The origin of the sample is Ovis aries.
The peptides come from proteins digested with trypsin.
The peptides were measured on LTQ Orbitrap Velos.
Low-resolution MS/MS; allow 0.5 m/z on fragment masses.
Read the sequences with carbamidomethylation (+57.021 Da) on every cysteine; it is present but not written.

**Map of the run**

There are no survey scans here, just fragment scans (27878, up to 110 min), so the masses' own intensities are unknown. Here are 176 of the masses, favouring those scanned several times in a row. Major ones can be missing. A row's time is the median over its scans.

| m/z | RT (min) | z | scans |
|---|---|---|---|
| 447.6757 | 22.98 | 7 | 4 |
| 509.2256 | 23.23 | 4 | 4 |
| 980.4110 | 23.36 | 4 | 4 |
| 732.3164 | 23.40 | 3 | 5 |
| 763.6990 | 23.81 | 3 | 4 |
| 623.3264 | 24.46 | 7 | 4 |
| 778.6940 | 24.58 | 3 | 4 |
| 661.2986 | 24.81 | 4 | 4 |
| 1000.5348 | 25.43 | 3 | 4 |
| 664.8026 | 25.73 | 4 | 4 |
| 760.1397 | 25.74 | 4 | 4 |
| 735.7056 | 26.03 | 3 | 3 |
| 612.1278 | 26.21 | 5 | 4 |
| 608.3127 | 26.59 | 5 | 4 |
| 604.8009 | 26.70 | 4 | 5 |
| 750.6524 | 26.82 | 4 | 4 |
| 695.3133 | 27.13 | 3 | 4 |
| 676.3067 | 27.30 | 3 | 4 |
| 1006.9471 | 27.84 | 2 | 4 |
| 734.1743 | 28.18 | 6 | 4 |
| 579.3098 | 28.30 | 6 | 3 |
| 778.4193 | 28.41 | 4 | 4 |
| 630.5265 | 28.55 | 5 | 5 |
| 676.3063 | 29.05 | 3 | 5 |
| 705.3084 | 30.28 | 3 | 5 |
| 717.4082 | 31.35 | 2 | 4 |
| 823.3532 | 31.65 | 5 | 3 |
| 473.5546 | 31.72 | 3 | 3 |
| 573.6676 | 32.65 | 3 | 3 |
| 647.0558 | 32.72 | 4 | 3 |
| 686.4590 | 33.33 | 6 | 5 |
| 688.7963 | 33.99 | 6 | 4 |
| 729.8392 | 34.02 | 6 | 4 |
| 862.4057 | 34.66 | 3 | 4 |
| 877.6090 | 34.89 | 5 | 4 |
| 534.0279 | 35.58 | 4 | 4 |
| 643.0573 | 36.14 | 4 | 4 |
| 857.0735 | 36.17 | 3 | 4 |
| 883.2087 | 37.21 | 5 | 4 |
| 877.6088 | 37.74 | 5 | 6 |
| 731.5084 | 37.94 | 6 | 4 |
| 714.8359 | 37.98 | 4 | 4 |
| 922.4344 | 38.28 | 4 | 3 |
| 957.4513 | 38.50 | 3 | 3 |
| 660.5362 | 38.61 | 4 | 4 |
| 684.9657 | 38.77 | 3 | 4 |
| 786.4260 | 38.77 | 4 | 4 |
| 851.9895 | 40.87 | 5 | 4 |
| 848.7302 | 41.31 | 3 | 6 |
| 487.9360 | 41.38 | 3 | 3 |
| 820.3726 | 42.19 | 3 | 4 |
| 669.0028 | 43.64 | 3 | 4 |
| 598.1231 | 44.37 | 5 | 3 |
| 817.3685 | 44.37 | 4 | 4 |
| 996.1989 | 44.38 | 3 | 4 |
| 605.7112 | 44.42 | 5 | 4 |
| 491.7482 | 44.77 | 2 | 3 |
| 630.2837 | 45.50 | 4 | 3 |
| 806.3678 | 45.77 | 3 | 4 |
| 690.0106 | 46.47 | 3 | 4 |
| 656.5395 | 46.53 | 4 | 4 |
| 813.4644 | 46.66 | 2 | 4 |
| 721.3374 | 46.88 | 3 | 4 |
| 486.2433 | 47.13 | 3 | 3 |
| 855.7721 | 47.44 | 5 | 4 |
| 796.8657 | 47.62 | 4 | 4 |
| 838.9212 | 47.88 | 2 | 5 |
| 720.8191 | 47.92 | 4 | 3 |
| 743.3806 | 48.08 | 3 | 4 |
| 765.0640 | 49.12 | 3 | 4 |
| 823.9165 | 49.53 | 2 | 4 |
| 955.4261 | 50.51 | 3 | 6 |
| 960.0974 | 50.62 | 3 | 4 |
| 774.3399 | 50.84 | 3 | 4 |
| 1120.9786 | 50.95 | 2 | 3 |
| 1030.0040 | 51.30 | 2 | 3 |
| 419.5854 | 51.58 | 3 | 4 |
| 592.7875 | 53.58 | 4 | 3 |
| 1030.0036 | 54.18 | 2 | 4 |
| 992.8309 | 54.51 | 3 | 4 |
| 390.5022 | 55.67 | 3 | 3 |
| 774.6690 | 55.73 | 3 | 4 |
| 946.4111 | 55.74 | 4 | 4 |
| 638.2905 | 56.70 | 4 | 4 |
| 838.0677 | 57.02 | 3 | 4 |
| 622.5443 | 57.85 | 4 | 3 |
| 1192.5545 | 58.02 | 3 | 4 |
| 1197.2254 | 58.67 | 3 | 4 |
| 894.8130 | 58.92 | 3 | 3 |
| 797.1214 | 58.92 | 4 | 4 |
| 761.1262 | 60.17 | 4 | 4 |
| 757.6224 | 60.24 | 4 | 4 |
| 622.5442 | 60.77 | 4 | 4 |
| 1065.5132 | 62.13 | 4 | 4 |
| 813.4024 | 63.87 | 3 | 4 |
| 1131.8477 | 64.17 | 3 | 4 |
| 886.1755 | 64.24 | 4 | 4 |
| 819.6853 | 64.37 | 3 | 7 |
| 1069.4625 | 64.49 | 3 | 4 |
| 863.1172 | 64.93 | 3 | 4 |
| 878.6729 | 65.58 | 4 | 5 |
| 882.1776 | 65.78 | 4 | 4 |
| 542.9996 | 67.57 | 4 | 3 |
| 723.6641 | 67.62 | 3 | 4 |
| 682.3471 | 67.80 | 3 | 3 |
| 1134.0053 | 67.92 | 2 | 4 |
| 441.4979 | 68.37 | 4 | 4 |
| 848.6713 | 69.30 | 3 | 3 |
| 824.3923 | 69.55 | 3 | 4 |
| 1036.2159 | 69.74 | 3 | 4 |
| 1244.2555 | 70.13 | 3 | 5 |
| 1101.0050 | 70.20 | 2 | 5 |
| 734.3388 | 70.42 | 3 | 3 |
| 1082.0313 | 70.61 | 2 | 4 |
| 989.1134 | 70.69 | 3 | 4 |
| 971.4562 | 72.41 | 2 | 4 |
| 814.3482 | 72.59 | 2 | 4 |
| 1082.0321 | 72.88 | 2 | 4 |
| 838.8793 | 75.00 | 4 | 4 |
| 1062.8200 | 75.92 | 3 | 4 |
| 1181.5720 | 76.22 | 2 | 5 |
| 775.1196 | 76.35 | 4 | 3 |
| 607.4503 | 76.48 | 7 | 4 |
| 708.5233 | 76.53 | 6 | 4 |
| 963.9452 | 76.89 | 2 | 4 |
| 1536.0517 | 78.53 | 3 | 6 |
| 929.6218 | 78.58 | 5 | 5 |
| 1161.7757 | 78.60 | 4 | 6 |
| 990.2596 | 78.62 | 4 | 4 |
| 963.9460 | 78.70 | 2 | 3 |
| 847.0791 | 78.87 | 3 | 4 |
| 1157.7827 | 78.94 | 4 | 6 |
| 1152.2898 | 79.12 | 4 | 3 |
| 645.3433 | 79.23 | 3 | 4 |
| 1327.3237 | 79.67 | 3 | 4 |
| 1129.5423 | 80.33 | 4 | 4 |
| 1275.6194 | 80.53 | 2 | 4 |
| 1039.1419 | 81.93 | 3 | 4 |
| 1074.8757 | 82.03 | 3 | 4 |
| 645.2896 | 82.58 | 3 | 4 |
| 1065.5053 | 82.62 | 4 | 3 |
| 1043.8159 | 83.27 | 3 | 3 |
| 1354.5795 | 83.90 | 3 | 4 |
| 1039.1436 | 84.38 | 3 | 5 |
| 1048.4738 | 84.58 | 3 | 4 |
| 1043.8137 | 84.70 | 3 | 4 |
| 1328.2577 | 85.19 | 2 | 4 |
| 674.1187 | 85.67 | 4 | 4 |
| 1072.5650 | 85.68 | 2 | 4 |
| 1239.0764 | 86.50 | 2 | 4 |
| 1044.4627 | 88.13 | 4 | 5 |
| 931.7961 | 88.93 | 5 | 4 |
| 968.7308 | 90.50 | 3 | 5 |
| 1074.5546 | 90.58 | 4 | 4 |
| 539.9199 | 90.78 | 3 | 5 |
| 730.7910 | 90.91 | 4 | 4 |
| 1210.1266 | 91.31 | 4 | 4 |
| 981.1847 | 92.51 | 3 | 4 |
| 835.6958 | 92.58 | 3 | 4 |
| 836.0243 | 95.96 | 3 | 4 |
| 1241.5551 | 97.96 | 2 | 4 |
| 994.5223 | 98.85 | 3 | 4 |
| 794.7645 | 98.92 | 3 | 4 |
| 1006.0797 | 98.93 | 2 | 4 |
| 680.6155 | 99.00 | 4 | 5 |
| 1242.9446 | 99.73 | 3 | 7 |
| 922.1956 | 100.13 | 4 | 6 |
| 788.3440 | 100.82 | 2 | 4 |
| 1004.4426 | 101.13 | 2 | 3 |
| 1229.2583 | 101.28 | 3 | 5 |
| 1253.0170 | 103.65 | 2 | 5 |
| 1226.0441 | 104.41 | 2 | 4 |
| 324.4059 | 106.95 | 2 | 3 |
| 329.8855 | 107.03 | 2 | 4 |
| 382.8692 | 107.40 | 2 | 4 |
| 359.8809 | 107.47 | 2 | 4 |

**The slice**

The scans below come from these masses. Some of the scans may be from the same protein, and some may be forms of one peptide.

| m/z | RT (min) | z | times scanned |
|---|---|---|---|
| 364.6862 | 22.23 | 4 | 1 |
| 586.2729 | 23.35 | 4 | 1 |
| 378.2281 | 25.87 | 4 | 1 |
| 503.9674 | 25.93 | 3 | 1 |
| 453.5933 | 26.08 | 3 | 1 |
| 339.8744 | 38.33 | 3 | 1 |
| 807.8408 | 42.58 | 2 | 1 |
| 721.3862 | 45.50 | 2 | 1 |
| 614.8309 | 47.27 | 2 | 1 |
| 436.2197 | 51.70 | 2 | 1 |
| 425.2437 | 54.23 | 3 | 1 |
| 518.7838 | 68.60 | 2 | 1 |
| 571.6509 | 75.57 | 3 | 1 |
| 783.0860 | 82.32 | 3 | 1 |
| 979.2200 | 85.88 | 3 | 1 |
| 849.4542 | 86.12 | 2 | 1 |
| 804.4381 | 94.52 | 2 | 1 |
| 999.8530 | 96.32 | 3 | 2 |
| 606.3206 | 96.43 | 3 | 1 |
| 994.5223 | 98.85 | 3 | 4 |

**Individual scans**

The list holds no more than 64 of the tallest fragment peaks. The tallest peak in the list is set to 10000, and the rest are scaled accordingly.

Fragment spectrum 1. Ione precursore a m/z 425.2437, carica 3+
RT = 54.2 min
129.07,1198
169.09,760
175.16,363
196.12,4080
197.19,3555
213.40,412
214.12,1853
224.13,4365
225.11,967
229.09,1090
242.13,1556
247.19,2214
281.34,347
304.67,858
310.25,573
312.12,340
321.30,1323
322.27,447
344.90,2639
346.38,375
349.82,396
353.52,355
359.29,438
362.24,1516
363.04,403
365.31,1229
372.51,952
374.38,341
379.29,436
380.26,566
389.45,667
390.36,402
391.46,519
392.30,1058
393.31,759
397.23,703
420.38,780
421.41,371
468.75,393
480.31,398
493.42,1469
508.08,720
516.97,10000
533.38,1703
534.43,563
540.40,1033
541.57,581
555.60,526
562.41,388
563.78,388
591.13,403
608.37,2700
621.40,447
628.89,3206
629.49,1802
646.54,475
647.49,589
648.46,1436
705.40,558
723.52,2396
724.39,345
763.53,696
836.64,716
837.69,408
Interpreted peaks: 129.07 y1-H2O, 214.12 a2, 224.13 b2-H2O, 242.13 b2, 247.19 y4^2, 304.67 y5^2, 321.30 b3-H2O, 346.38 y3, 362.24 y6^2, 420.38 b4-H2O, 493.42 y4, 516.97 y9^2, 533.38 b5-H2O, 608.37 y5, 648.46 b6-H2O, 723.52 y6, 724.39 y6 isotope, 836.64 y7, 837.69 y7 isotope
Candidate: QLPVLDDFKAK, probability 0.99

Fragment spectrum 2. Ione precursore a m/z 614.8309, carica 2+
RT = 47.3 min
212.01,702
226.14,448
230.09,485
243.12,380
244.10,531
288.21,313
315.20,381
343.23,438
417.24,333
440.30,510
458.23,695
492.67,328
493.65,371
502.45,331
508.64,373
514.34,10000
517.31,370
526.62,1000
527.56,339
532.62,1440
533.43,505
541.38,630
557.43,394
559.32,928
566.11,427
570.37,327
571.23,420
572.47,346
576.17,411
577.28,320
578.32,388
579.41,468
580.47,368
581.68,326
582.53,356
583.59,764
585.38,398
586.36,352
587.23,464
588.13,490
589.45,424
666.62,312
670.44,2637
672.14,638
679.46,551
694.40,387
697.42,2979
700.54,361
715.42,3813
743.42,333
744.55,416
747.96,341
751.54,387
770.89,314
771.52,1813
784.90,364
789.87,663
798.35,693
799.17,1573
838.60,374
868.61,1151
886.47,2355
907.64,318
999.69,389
Interpreted peaks: 230.09 b3, 315.20 a4, 343.23 b4, 417.24 y3, 440.30 b5-H2O, 458.23 b5, 514.34 y4, 541.38 b6-H2O, 559.32 b6, 670.44 y6, 697.42 b8-H2O, 715.42 b8, 771.52 y7, 886.47 y8
Candidate: GTALDTGVPLER, probability 0.99

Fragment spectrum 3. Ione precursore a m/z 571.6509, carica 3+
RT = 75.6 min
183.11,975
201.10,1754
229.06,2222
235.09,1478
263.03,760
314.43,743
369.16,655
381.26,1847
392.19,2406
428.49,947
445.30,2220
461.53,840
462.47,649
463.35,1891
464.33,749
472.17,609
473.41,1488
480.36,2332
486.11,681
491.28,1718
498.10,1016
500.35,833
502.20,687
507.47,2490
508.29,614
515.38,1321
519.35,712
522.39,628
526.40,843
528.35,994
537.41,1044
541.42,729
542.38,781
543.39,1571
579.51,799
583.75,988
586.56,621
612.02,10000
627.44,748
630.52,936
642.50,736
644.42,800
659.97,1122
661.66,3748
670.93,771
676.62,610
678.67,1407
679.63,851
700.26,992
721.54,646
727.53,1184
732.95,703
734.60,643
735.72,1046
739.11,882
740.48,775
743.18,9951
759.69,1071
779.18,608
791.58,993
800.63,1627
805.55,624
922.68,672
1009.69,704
Interpreted peaks: 201.10 a2, 229.06 b2, 381.26 y3, 392.19 b3, 463.35 y4-NH3 or a4, 480.36 y4, 491.28 b4, 579.51 y5, 583.75 y11^2, 612.02 y12^2, 661.66 y13^2, 743.18 y14^2, 791.58 y7, 800.63 y15^2, 922.68 y8, 1009.69 y9
Candidate: LDYVGGVSMLVVVPHK, probability 0.99

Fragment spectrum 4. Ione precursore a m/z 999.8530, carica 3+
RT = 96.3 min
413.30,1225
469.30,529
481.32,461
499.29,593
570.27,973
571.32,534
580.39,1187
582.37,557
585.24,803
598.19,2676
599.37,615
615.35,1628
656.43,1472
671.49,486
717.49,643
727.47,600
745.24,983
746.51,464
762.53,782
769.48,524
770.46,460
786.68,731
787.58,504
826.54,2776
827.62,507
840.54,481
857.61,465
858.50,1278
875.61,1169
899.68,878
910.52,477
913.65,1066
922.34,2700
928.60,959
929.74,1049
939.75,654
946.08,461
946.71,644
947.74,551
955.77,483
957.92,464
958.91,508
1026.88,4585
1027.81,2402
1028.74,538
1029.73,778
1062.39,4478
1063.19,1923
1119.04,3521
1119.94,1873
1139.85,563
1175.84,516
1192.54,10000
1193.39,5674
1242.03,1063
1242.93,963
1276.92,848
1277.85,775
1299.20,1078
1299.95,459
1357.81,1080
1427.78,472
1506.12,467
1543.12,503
Interpreted peaks: 413.30 y3, 499.29 b6-NH3, 585.24 y5, 615.35 b7, 656.43 y6, 769.48 y7, 826.54 y8, 827.62 y8 isotope, 857.61 b9-H2O, 858.50 b9-NH3, 875.61 b9, 928.60 y19^2 or b10-H2O, 939.75 y9, 946.71 b10, 1026.88 y21^2, 1062.39 y22^2, 1119.04 y23^2, 1139.85 y11, 1192.54 y24^2, 1242.03 y25^2, 1299.20 y26^2, 1357.81 y13
Candidate: AGSADNVFLAPVGVSAALAM[Oxidation]LSLGLAGDTHR, probability 0.99

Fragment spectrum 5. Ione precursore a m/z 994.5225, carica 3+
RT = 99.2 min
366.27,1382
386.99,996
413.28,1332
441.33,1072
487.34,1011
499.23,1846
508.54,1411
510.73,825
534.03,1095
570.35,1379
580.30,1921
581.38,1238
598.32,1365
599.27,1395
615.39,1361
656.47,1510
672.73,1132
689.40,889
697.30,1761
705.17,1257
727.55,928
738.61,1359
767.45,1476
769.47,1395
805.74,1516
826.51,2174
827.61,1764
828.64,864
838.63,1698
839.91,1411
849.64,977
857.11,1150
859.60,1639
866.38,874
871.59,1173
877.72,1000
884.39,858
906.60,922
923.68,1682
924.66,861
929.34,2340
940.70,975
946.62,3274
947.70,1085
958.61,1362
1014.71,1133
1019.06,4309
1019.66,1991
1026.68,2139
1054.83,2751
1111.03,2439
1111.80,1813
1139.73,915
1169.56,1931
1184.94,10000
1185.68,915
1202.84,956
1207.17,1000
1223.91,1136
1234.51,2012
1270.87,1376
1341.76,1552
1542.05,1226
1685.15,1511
Against scan 4, this peptide measures about 15.99 Da lighter. The peaks in common include scan 4's b7, b10, y3, y6, y7, y8 and y11. Shifted by that mass, divided by the ion's charge: scan 4's y13 to 1341.76, y23^2 to 1111.03.
Interpreted peaks: 413.28 y3, 598.32 b7-NH3, 615.39 b7, 656.47 y6, 769.47 y7, 826.51 y8, 946.62 b10, 947.70 b10 isotope, 1026.68 y10, 1111.03 y23^2, 1139.73 y11, 1270.87 y12, 1341.76 y13
Candidate: AGSADNVFLAPVGVSAALAMLSLGLAGDTHR, probability 0.90

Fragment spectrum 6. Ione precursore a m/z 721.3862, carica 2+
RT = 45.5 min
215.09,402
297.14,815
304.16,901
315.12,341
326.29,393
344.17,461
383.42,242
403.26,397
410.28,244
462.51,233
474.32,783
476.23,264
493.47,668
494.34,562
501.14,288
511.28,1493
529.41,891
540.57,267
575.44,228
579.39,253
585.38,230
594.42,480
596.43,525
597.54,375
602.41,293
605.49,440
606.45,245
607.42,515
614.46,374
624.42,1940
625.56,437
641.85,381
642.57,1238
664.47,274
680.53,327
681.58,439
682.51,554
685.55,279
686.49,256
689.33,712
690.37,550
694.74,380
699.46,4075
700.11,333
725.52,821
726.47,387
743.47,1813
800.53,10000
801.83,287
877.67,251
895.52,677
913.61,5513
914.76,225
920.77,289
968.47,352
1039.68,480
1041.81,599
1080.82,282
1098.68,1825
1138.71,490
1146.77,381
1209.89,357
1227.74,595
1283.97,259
Interpreted peaks: 304.16 y2, 326.29 b3-H2O, 383.42 b4-H2O, 403.26 y3, 474.32 y4, 511.28 b5-H2O, 529.41 b5, 585.38 y5-NH3, 602.41 y5, 624.42 b6-H2O, 642.57 b6, 682.51 y6-NH3, 699.46 y6, 725.52 b7-H2O, 743.47 b7, 800.53 y7, 895.52 y8-H2O, 913.61 y8, 914.76 y8 isotope, 1039.68 b10, 1041.81 y9, 1098.68 y10, 1138.71 b11, 1227.74 y11
Candidate: TLEGQLTPQAVER, probability 0.99

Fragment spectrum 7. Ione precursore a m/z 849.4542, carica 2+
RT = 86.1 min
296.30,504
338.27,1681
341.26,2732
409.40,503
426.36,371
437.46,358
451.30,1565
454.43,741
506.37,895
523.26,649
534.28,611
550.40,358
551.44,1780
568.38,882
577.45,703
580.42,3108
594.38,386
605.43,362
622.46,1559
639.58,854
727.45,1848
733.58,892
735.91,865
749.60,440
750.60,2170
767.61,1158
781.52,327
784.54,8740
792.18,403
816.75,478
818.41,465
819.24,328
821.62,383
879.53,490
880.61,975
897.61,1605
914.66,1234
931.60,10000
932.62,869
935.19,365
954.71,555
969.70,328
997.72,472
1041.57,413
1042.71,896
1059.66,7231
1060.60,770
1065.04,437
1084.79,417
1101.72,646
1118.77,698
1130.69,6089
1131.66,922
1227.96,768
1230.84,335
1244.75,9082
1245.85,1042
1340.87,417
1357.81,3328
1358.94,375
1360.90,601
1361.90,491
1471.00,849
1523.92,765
Interpreted peaks: 338.27 y2, 341.26 b3, 426.36 a4, 437.46 b4-NH3, 451.30 y3, 454.43 b4, 550.40 b5-H2O, 551.44 b5-NH3, 568.38 b5, 580.42 y4, 622.46 b6-NH3, 639.58 b6, 727.45 y5, 735.91 y12^2, 749.60 b7-H2O, 750.60 b7-NH3, 767.61 b7, 784.54 y6, 897.61 b8-NH3, 914.66 b8, 931.60 y7, 932.62 y7 isotope, 954.71 b9-NH3, 1041.57 y8-H2O, 1042.71 y8-NH3, 1059.66 y8, 1060.60 y8 isotope, 1101.72 b10-NH3, 1118.77 b10, 1130.69 y9, 1131.66 y9 isotope, 1230.84 b11-NH3, 1244.75 y10, 1245.85 y10 isotope, 1340.87 y11-NH3, 1357.81 y11, 1358.94 y11 isotope, 1360.90 b12, 1361.90 b12 isotope, 1471.00 y12, 1523.92 b13
Candidate: LNLLNAQFGFELYR, probability 0.99

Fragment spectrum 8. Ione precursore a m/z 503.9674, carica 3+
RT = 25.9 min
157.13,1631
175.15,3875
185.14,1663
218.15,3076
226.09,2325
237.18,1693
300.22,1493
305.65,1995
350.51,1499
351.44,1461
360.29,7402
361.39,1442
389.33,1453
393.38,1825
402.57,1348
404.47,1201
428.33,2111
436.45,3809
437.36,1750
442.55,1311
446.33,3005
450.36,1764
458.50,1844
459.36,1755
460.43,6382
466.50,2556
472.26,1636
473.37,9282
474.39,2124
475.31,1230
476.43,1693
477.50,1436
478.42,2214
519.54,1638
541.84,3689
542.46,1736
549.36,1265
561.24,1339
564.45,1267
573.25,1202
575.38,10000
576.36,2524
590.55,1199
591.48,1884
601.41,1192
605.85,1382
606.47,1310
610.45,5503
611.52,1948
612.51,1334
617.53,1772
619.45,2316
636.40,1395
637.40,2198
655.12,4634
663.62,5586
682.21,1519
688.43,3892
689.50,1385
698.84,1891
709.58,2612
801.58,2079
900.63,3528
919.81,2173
Interpreted peaks: 157.13 y1-H2O or a2, 175.15 y1, 185.14 b2, 300.22 b3, 360.29 y3, 361.39 y3 isotope, 428.33 b4, 446.33 b12^3, 460.43 y8^2, 473.37 y4, 474.39 y4 isotope, 519.54 b9^2, 541.84 y9^2, 591.48 b5, 605.85 y10^2, 610.45 y5, 611.52 y5 isotope, 663.62 y11^2, 688.43 b6, 689.50 b6 isotope, 709.58 y6, 801.58 b7, 900.63 b8
Candidate: LADKYPIVHIGKR, probability 0.99

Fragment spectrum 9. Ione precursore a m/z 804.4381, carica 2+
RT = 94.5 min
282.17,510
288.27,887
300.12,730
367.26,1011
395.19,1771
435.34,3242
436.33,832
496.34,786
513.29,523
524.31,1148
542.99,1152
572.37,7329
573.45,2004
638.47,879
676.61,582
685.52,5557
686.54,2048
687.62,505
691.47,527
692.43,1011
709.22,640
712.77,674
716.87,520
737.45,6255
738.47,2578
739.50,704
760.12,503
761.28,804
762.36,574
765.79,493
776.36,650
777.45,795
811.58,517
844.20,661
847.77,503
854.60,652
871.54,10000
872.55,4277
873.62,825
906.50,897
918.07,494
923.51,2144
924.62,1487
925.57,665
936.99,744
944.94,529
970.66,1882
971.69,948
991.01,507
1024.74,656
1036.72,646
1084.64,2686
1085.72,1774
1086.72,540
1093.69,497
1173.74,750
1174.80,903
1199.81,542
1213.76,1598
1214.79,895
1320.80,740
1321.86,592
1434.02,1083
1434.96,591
Interpreted peaks: 282.17 b3, 288.27 y2, 367.26 a4, 395.19 b4, 435.34 y3, 496.34 a5, 524.31 b5, 542.99 y8^2, 572.37 y4, 573.45 y4 isotope, 638.47 b6, 685.52 y5, 686.54 y5 isotope, 692.43 y11^2, 737.45 b7, 738.47 b7 isotope, 854.60 y6-NH3, 871.54 y6, 872.55 y6 isotope, 906.50 b8-NH3, 923.51 b8, 924.62 b8 isotope, 970.66 y7, 971.69 y7 isotope, 1036.72 b9, 1084.64 y8, 1085.72 y8 isotope, 1173.74 b10, 1213.76 y9, 1214.79 y9 isotope, 1320.80 b11, 1321.86 b11 isotope
Candidate: [Gln->pyro-Glu]-QIGLENVWLHFIR, probability 0.99

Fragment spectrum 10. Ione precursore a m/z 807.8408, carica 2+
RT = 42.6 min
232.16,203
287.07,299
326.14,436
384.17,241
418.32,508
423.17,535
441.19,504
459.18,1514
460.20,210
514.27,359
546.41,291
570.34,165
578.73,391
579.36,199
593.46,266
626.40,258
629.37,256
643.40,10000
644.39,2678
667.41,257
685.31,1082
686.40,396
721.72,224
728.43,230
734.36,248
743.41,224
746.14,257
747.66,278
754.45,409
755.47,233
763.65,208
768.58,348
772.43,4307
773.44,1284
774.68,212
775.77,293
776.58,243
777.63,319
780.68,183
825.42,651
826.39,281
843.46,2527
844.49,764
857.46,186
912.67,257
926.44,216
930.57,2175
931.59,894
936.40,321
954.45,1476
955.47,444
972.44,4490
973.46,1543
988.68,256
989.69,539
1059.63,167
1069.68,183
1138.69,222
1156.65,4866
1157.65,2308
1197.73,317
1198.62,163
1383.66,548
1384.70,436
Interpreted peaks: 232.16 y2, 287.07 b4, 326.14 b5-H2O, 418.32 y3, 441.19 b6-H2O, 459.18 b6, 460.20 b6 isotope, 546.41 y4, 626.40 y5-NH3, 643.40 y5, 644.39 y5 isotope, 667.41 b8-H2O, 685.31 b8, 686.40 b8 isotope, 772.43 y6, 773.44 y6 isotope, 843.46 y7, 844.49 y7 isotope, 930.57 y8, 931.59 y8 isotope, 954.45 b11-H2O, 955.47 b11-H2O isotope, 972.44 b11, 973.46 b11 isotope, 1138.69 y10-H2O, 1156.65 y10, 1157.65 y10 isotope, 1383.66 b14, 1384.70 b14 isotope
Candidate: DGGGGDPESAEPQWGR, probability 0.99

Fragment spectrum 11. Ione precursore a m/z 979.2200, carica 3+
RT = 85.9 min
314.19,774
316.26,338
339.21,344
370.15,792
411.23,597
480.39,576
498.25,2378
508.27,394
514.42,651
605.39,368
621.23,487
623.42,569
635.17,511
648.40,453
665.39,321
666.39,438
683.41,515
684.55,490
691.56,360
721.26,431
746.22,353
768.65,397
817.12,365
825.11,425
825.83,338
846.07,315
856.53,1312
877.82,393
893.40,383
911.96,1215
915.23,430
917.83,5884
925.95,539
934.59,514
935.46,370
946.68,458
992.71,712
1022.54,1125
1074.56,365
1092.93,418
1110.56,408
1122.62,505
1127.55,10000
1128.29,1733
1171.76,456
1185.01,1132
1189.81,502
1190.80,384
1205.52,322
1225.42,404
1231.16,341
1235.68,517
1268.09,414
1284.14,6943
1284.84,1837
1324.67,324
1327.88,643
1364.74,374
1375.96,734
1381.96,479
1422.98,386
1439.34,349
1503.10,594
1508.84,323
Interpreted peaks: 514.42 y4, 665.39 b7-H2O, 666.39 b7-NH3, 683.41 b7, 691.56 y12^2, 825.11 y15^2, 856.53 y24^3, 911.96 y26-H2O^3 or y26-NH3^3, 917.83 y26^3, 992.71 b10, 1022.54 y19^2, 1127.55 y21^2, 1171.76 b12-NH3, 1185.01 y22^2, 1284.14 y24^2, 1284.84 y11, 1375.96 y26^2, 1381.96 y12
Candidate: ANPSPTDPIVPVVPIGPPPTGFRDILLR, probability 0.90

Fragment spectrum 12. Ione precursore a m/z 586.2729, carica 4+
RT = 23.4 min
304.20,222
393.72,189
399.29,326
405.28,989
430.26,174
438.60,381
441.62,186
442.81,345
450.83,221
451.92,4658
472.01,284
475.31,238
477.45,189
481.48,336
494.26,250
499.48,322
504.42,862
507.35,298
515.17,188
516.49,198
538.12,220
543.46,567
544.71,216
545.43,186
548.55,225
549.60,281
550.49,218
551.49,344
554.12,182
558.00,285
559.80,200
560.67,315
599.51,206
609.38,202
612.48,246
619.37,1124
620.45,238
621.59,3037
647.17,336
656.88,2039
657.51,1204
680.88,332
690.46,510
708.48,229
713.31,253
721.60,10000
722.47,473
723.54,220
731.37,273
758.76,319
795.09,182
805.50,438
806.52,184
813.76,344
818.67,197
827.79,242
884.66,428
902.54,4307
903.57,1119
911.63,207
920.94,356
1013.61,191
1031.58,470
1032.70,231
Interpreted peaks: 690.46 y6-H2O, 708.48 y6, 721.60 y12^2, 902.54 b15^2
Candidate: HYWEADVSNSWVCLGVTYR, probability 0.25; GSYSGFGM[Oxidation]NIATGGDISDPHSKK, probability 0.20; other, probability 0.55
Another sequence also explains some of the peaks.

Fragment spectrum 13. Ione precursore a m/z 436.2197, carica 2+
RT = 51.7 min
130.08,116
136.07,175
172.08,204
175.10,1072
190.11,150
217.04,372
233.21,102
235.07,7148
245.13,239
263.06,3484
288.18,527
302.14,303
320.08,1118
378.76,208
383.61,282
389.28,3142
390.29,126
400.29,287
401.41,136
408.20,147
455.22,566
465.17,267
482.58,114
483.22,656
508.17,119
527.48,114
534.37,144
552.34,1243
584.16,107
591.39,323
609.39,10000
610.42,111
Interpreted peaks: 175.10 y1, 235.07 a2, 245.13 b2-H2O, 263.06 b2, 288.18 y2, 302.14 b3-H2O, 320.08 b3, 378.76 y6^2, 389.28 y3, 390.29 y3 isotope, 455.22 a4, 465.17 b4-H2O, 483.22 b4, 552.34 y4, 591.39 y5-H2O, 609.39 y5, 610.42 y5 isotope
Candidate: DFGYTLR, probability 0.99

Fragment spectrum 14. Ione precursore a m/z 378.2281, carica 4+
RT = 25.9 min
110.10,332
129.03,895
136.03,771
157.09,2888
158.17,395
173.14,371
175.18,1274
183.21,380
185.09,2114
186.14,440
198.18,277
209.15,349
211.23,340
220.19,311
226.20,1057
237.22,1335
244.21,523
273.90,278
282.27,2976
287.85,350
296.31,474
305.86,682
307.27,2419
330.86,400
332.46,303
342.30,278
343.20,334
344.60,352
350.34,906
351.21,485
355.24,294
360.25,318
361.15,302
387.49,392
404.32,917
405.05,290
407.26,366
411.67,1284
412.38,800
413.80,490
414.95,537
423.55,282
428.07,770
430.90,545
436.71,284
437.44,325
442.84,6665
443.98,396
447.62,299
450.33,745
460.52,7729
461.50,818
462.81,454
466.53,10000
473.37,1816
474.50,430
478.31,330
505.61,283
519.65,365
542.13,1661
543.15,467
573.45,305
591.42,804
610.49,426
Same neutral mass as scan 8, at another charge and at about the same time. Recurring here: scan 8's b2, b5, y1, y3, y4, y5, y8^2 and y9^2.
Interpreted peaks: 110.10 imm. H, 136.03 imm. Y, 157.09 a2 or y1-H2O, 175.18 y1, 185.09 b2, 237.22 y4^2 or y6^3, 282.27 b3-H2O, 307.27 y8^3, 360.25 y3, 404.32 y10^3, 411.67 y7^2, 442.84 y11^3, 460.52 y8^2, 466.53 y12^3, 473.37 y4, 474.50 y4 isotope, 542.13 y9^2, 591.42 b5, 610.49 y5
Candidate: LADKYPIVHIGKR, probability 0.99

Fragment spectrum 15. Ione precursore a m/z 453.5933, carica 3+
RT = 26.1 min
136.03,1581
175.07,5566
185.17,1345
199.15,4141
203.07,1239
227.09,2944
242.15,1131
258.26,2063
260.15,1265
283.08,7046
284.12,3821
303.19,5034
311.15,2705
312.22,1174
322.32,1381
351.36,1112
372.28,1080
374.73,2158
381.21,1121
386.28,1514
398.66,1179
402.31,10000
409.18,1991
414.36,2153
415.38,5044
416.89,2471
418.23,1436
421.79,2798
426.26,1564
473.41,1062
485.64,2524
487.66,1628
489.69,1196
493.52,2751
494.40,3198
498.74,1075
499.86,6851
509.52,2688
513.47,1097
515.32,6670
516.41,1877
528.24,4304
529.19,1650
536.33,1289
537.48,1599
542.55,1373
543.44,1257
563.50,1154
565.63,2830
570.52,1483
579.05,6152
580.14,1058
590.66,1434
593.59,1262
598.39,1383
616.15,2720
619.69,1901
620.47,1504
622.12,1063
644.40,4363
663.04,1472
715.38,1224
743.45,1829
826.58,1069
Interpreted peaks: 175.07 y1, 203.07 b2, 258.26 y4^2, 260.15 b3, 303.19 y2, 372.28 y6^2, 402.31 y3, 415.38 y11^3, 421.79 y7^2, 515.32 y4, 516.41 y4 isotope, 579.05 y10^2, 644.40 y5, 715.38 b7, 743.45 y6
Candidate: DSGEKVVEIVKR, probability 0.99

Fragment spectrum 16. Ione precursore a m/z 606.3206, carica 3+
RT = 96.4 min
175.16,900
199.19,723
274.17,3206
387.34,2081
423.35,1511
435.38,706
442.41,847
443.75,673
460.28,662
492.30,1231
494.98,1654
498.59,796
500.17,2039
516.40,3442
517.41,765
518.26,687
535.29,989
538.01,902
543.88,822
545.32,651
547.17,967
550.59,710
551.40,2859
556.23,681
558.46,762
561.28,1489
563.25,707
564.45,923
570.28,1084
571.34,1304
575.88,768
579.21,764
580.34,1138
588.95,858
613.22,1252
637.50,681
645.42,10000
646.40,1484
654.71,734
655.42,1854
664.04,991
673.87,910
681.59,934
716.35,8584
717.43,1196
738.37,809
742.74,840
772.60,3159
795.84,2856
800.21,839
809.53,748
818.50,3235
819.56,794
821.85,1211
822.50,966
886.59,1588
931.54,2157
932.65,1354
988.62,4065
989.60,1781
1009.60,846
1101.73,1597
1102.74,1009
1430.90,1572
Interpreted peaks: 175.16 y1, 274.17 y2, 387.34 y3, 443.75 y8^2, 492.30 b4, 494.98 b8^2, 516.40 y4, 517.41 y4 isotope, 551.40 b9^2, 637.50 b5-H2O, 645.42 y5, 646.40 y5 isotope, 655.42 b5, 772.60 b13^2, 818.50 b6, 819.56 b6 isotope, 886.59 y8, 931.54 b7, 932.65 b7 isotope, 988.62 b8, 989.60 b8 isotope, 1101.73 b9, 1102.74 b9 isotope, 1430.90 b12
Candidate: YSLQYYLGLAEELVR, probability 0.99

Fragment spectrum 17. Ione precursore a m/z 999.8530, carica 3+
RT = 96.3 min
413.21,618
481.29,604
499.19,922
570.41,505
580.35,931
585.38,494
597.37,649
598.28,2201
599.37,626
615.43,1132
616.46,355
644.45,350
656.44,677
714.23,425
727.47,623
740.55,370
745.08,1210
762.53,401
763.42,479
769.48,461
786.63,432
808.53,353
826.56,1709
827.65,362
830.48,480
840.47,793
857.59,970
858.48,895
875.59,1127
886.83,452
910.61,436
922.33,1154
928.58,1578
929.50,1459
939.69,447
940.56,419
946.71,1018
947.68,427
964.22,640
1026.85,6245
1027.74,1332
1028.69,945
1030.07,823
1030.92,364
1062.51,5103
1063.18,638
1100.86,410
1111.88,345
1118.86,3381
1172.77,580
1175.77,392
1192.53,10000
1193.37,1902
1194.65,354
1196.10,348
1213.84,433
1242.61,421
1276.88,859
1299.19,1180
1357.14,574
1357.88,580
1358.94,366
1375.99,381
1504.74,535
Same precursor as scan 4 and at about the same time. Shared peaks include scan 4's y8, y9, y13, y21^2, y22^2, y23^2, y24^2 and y26^2.
Interpreted peaks: 570.41 y11^2, 585.38 y5, 597.37 b7-H2O, 615.43 b7, 616.46 b7 isotope, 656.44 y6, 762.53 b8, 769.48 y7, 808.53 y8-H2O, 826.56 y8, 827.65 y8 isotope, 857.59 b9-H2O, 875.59 b9, 939.69 y9, 946.71 b10, 947.68 b10 isotope, 1026.85 y21^2, 1030.07 b22^2, 1062.51 y22^2, 1118.86 y23^2, 1192.53 y24^2, 1299.19 y26^2, 1357.88 y13, 1358.94 y13 isotope
Candidate: AGSADNVFLAPVGVSAALAM[Oxidation]LSLGLAGDTHR, probability 0.98

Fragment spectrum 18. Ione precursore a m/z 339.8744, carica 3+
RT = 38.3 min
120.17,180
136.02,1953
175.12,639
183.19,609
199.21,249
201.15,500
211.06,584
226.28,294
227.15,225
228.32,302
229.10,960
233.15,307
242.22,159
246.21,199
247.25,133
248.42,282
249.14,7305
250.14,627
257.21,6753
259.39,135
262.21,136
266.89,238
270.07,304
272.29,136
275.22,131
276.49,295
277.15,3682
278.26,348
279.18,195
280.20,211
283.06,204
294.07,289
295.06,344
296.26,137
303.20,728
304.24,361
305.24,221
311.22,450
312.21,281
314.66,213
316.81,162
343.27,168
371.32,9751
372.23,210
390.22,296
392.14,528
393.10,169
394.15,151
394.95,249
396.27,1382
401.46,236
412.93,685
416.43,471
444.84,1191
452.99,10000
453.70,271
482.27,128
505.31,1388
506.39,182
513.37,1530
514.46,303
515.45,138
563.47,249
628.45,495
Interpreted peaks: 136.02 imm. Y, 175.12 y1, 249.14 a2, 257.21 y4^2, 277.15 b2, 303.20 y2, 371.32 y6^2, 390.22 b3, 452.99 y7^2, 505.31 b4, 506.39 b4 isotope, 513.37 y4, 514.46 y4 isotope, 628.45 y5
Candidate: IYIDPLKR, probability 0.99

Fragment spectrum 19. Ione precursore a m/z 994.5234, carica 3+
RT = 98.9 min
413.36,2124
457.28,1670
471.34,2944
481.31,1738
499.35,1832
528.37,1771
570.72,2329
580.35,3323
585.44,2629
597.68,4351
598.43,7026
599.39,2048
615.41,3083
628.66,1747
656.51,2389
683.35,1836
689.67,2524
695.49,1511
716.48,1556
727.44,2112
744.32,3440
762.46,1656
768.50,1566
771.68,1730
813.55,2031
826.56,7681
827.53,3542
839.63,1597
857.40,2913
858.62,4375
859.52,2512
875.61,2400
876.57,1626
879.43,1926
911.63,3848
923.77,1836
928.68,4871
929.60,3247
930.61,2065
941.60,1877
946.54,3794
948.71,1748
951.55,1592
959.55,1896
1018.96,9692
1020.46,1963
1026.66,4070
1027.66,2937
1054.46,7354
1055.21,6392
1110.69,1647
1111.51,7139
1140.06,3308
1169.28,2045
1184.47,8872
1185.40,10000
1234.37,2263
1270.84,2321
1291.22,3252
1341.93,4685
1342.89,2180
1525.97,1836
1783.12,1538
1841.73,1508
The same precursor as scan 5 and at about the same time. The peaks in common include scan 5's b7, b10, y3, y6, y8, y10, y13 and y23^2.
Interpreted peaks: 413.36 y3, 499.35 b6-NH3, 528.37 y4, 570.72 y11^2, 585.44 y5, 615.41 b7, 656.51 y6, 762.46 b8, 826.56 y8, 827.53 y8 isotope, 875.61 b9, 876.57 b9 isotope, 946.54 b10, 1018.96 y21^2, 1026.66 y10, 1027.66 y10 isotope, 1054.46 y22^2, 1110.69 y23^2, 1184.47 y24^2, 1270.84 y12 or a14, 1341.93 y13, 1342.89 y13 isotope, 1525.97 y15, 1783.12 y18
Candidate: AGSADNVFLAPVGVSAALAMLSLGLAGDTHR, probability 0.99

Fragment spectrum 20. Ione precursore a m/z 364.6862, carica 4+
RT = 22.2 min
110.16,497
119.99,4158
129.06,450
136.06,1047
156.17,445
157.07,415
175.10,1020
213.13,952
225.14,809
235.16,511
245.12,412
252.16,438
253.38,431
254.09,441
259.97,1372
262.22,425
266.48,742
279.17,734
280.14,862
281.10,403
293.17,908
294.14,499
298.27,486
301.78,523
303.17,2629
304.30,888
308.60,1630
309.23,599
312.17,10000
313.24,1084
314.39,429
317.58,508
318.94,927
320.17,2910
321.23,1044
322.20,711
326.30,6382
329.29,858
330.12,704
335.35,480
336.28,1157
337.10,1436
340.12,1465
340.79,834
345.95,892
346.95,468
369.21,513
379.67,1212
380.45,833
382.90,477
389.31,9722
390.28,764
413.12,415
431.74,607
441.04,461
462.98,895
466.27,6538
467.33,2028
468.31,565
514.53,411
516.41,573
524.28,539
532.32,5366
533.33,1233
Interpreted peaks: 110.16 imm. H, 119.99 imm. F, 136.06 imm. Y, 175.10 y1, 312.17 y2, 320.17 b2, 340.12 b5^2, 379.67 b6-H2O^2 or y9^3, 389.31 y6^2 or a3, 462.98 y7^2, 524.28 y4, 532.32 b4, 533.33 b4 isotope
Candidate: YRPDFPRPDHR, probability 0.99

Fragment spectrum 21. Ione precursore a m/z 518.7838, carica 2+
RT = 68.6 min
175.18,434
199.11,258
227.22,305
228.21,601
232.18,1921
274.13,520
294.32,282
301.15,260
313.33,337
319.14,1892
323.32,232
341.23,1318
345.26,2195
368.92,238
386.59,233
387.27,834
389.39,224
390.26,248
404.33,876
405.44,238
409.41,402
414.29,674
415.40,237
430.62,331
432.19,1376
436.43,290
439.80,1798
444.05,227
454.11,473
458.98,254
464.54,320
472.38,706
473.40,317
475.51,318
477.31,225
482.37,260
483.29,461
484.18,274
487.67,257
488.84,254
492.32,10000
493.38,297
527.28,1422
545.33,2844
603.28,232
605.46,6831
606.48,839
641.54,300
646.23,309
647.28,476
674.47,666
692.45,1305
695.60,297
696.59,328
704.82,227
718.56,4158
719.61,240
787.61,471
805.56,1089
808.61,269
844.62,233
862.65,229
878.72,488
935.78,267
Interpreted peaks: 175.18 y1, 232.18 y2, 301.15 b3-H2O, 319.14 b3, 345.26 y3, 404.33 a4, 414.29 b4-H2O, 415.40 b4-H2O isotope, 432.19 b4, 439.80 y7^2, 492.32 y4, 493.38 y4 isotope, 527.28 b5-H2O, 545.33 b5, 605.46 y5, 606.48 y5 isotope, 674.47 b6-H2O, 692.45 b6, 718.56 y6, 719.61 y6 isotope, 805.56 b7
Candidate: TGCLLFLGR, probability 0.99

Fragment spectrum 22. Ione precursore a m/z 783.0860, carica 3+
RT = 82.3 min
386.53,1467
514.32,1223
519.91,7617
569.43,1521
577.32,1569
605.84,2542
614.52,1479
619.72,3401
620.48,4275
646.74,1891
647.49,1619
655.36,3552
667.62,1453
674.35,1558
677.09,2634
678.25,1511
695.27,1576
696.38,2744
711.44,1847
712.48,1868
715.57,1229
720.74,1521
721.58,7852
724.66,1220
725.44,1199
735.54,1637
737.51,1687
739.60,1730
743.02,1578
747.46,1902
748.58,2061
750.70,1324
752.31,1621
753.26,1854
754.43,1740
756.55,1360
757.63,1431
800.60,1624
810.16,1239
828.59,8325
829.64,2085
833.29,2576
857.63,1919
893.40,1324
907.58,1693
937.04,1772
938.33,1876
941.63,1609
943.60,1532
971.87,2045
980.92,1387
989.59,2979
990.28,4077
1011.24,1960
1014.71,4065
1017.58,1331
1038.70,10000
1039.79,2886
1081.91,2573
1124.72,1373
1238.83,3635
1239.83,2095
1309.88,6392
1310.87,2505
Interpreted peaks: nothing assigned
Candidate: unknown

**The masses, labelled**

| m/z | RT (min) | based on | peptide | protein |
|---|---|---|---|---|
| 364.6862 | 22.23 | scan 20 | YRPDFPRPDHR | Uncharacterized protein (A0A6P7E3E2) |
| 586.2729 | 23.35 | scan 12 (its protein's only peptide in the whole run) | HYWEADVSNSWVCLGVTYR (only a guess) | Uncharacterized protein (A0AC11B1V7), if the peptide is right (rests on one peptide) |
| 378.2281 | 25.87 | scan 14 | LADKYPIVHIGKR | PLOD2 |
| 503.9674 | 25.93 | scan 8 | LADKYPIVHIGKR | PLOD2 |
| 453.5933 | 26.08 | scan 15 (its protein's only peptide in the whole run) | DSGEKVVEIVKR | U4/U6.U5 tri-snRNP-associated protein 1 (A0A835ZPL1) (rests on one peptide) |
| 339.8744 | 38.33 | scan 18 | IYIDPLKR | PLOD2 |
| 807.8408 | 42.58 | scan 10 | DGGGGDPESAEPQWGR | SERPIND1 |
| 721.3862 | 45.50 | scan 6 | TLEGQLTPQAVER | SERPIND1 |
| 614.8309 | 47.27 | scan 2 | GTALDTGVPLER | Pyruvate carboxylase (A0A835ZXR0) |
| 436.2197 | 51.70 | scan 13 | DFGYTLR | SERPIND1 |
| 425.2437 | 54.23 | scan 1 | QLPVLDDFKAK | SERPIND1 |
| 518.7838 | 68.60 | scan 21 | TGCLLFLGR | SERPIND1 |
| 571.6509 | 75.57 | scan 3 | LDYVGGVSMLVVVPHK | SERPIND1 |
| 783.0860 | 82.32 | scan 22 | no label | - |
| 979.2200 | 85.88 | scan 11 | ANPSPTDPIVPVVPIGPPPTGFRDILLR | Pyruvate carboxylase (A0A835ZXR0) |
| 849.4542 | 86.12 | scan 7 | LNLLNAQFGFELYR | SERPIND1 |
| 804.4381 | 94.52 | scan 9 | [Gln->pyro-Glu]-QIGLENVWLHFIR | PLOD2 |
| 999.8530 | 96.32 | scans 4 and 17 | AGSADNVFLAPVGVSAALAM[Oxidation]LSLGLAGDTHR | SERPIND1 |
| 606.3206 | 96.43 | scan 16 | YSLQYYLGLAEELVR | Pyruvate carboxylase (A0A835ZXR0) |
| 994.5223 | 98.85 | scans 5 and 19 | AGSADNVFLAPVGVSAALAMLSLGLAGDTHR | SERPIND1 |

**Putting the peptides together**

- Scans 1, 3, 4, 5, 6, 7, 10, 13, 17, 19 and 21: 8 peptides of Serpin family D member 1 (SERPIND1, A0AC11CQF9). These scans cover residues 28-43, 124-137, 143-173, 211-217, 227-237, 345-360, 366-378 and 482-490 of its 497 residues.
- Scans 2, 11 and 16: 3 peptides of Pyruvate carboxylase (JEQ12_011296, A0A835ZXR0). These scans cover residues 534-561, 732-746 and 833-844 of its 1192 residues.
- Scans 8, 9, 14 and 18: 3 peptides of Procollagen-lysine,2-oxoglutarate 5-dioxygenase 2 (PLOD2, A0AC11B744). These scans cover residues 152-164, 200-207 and 638-650 of its 760 residues.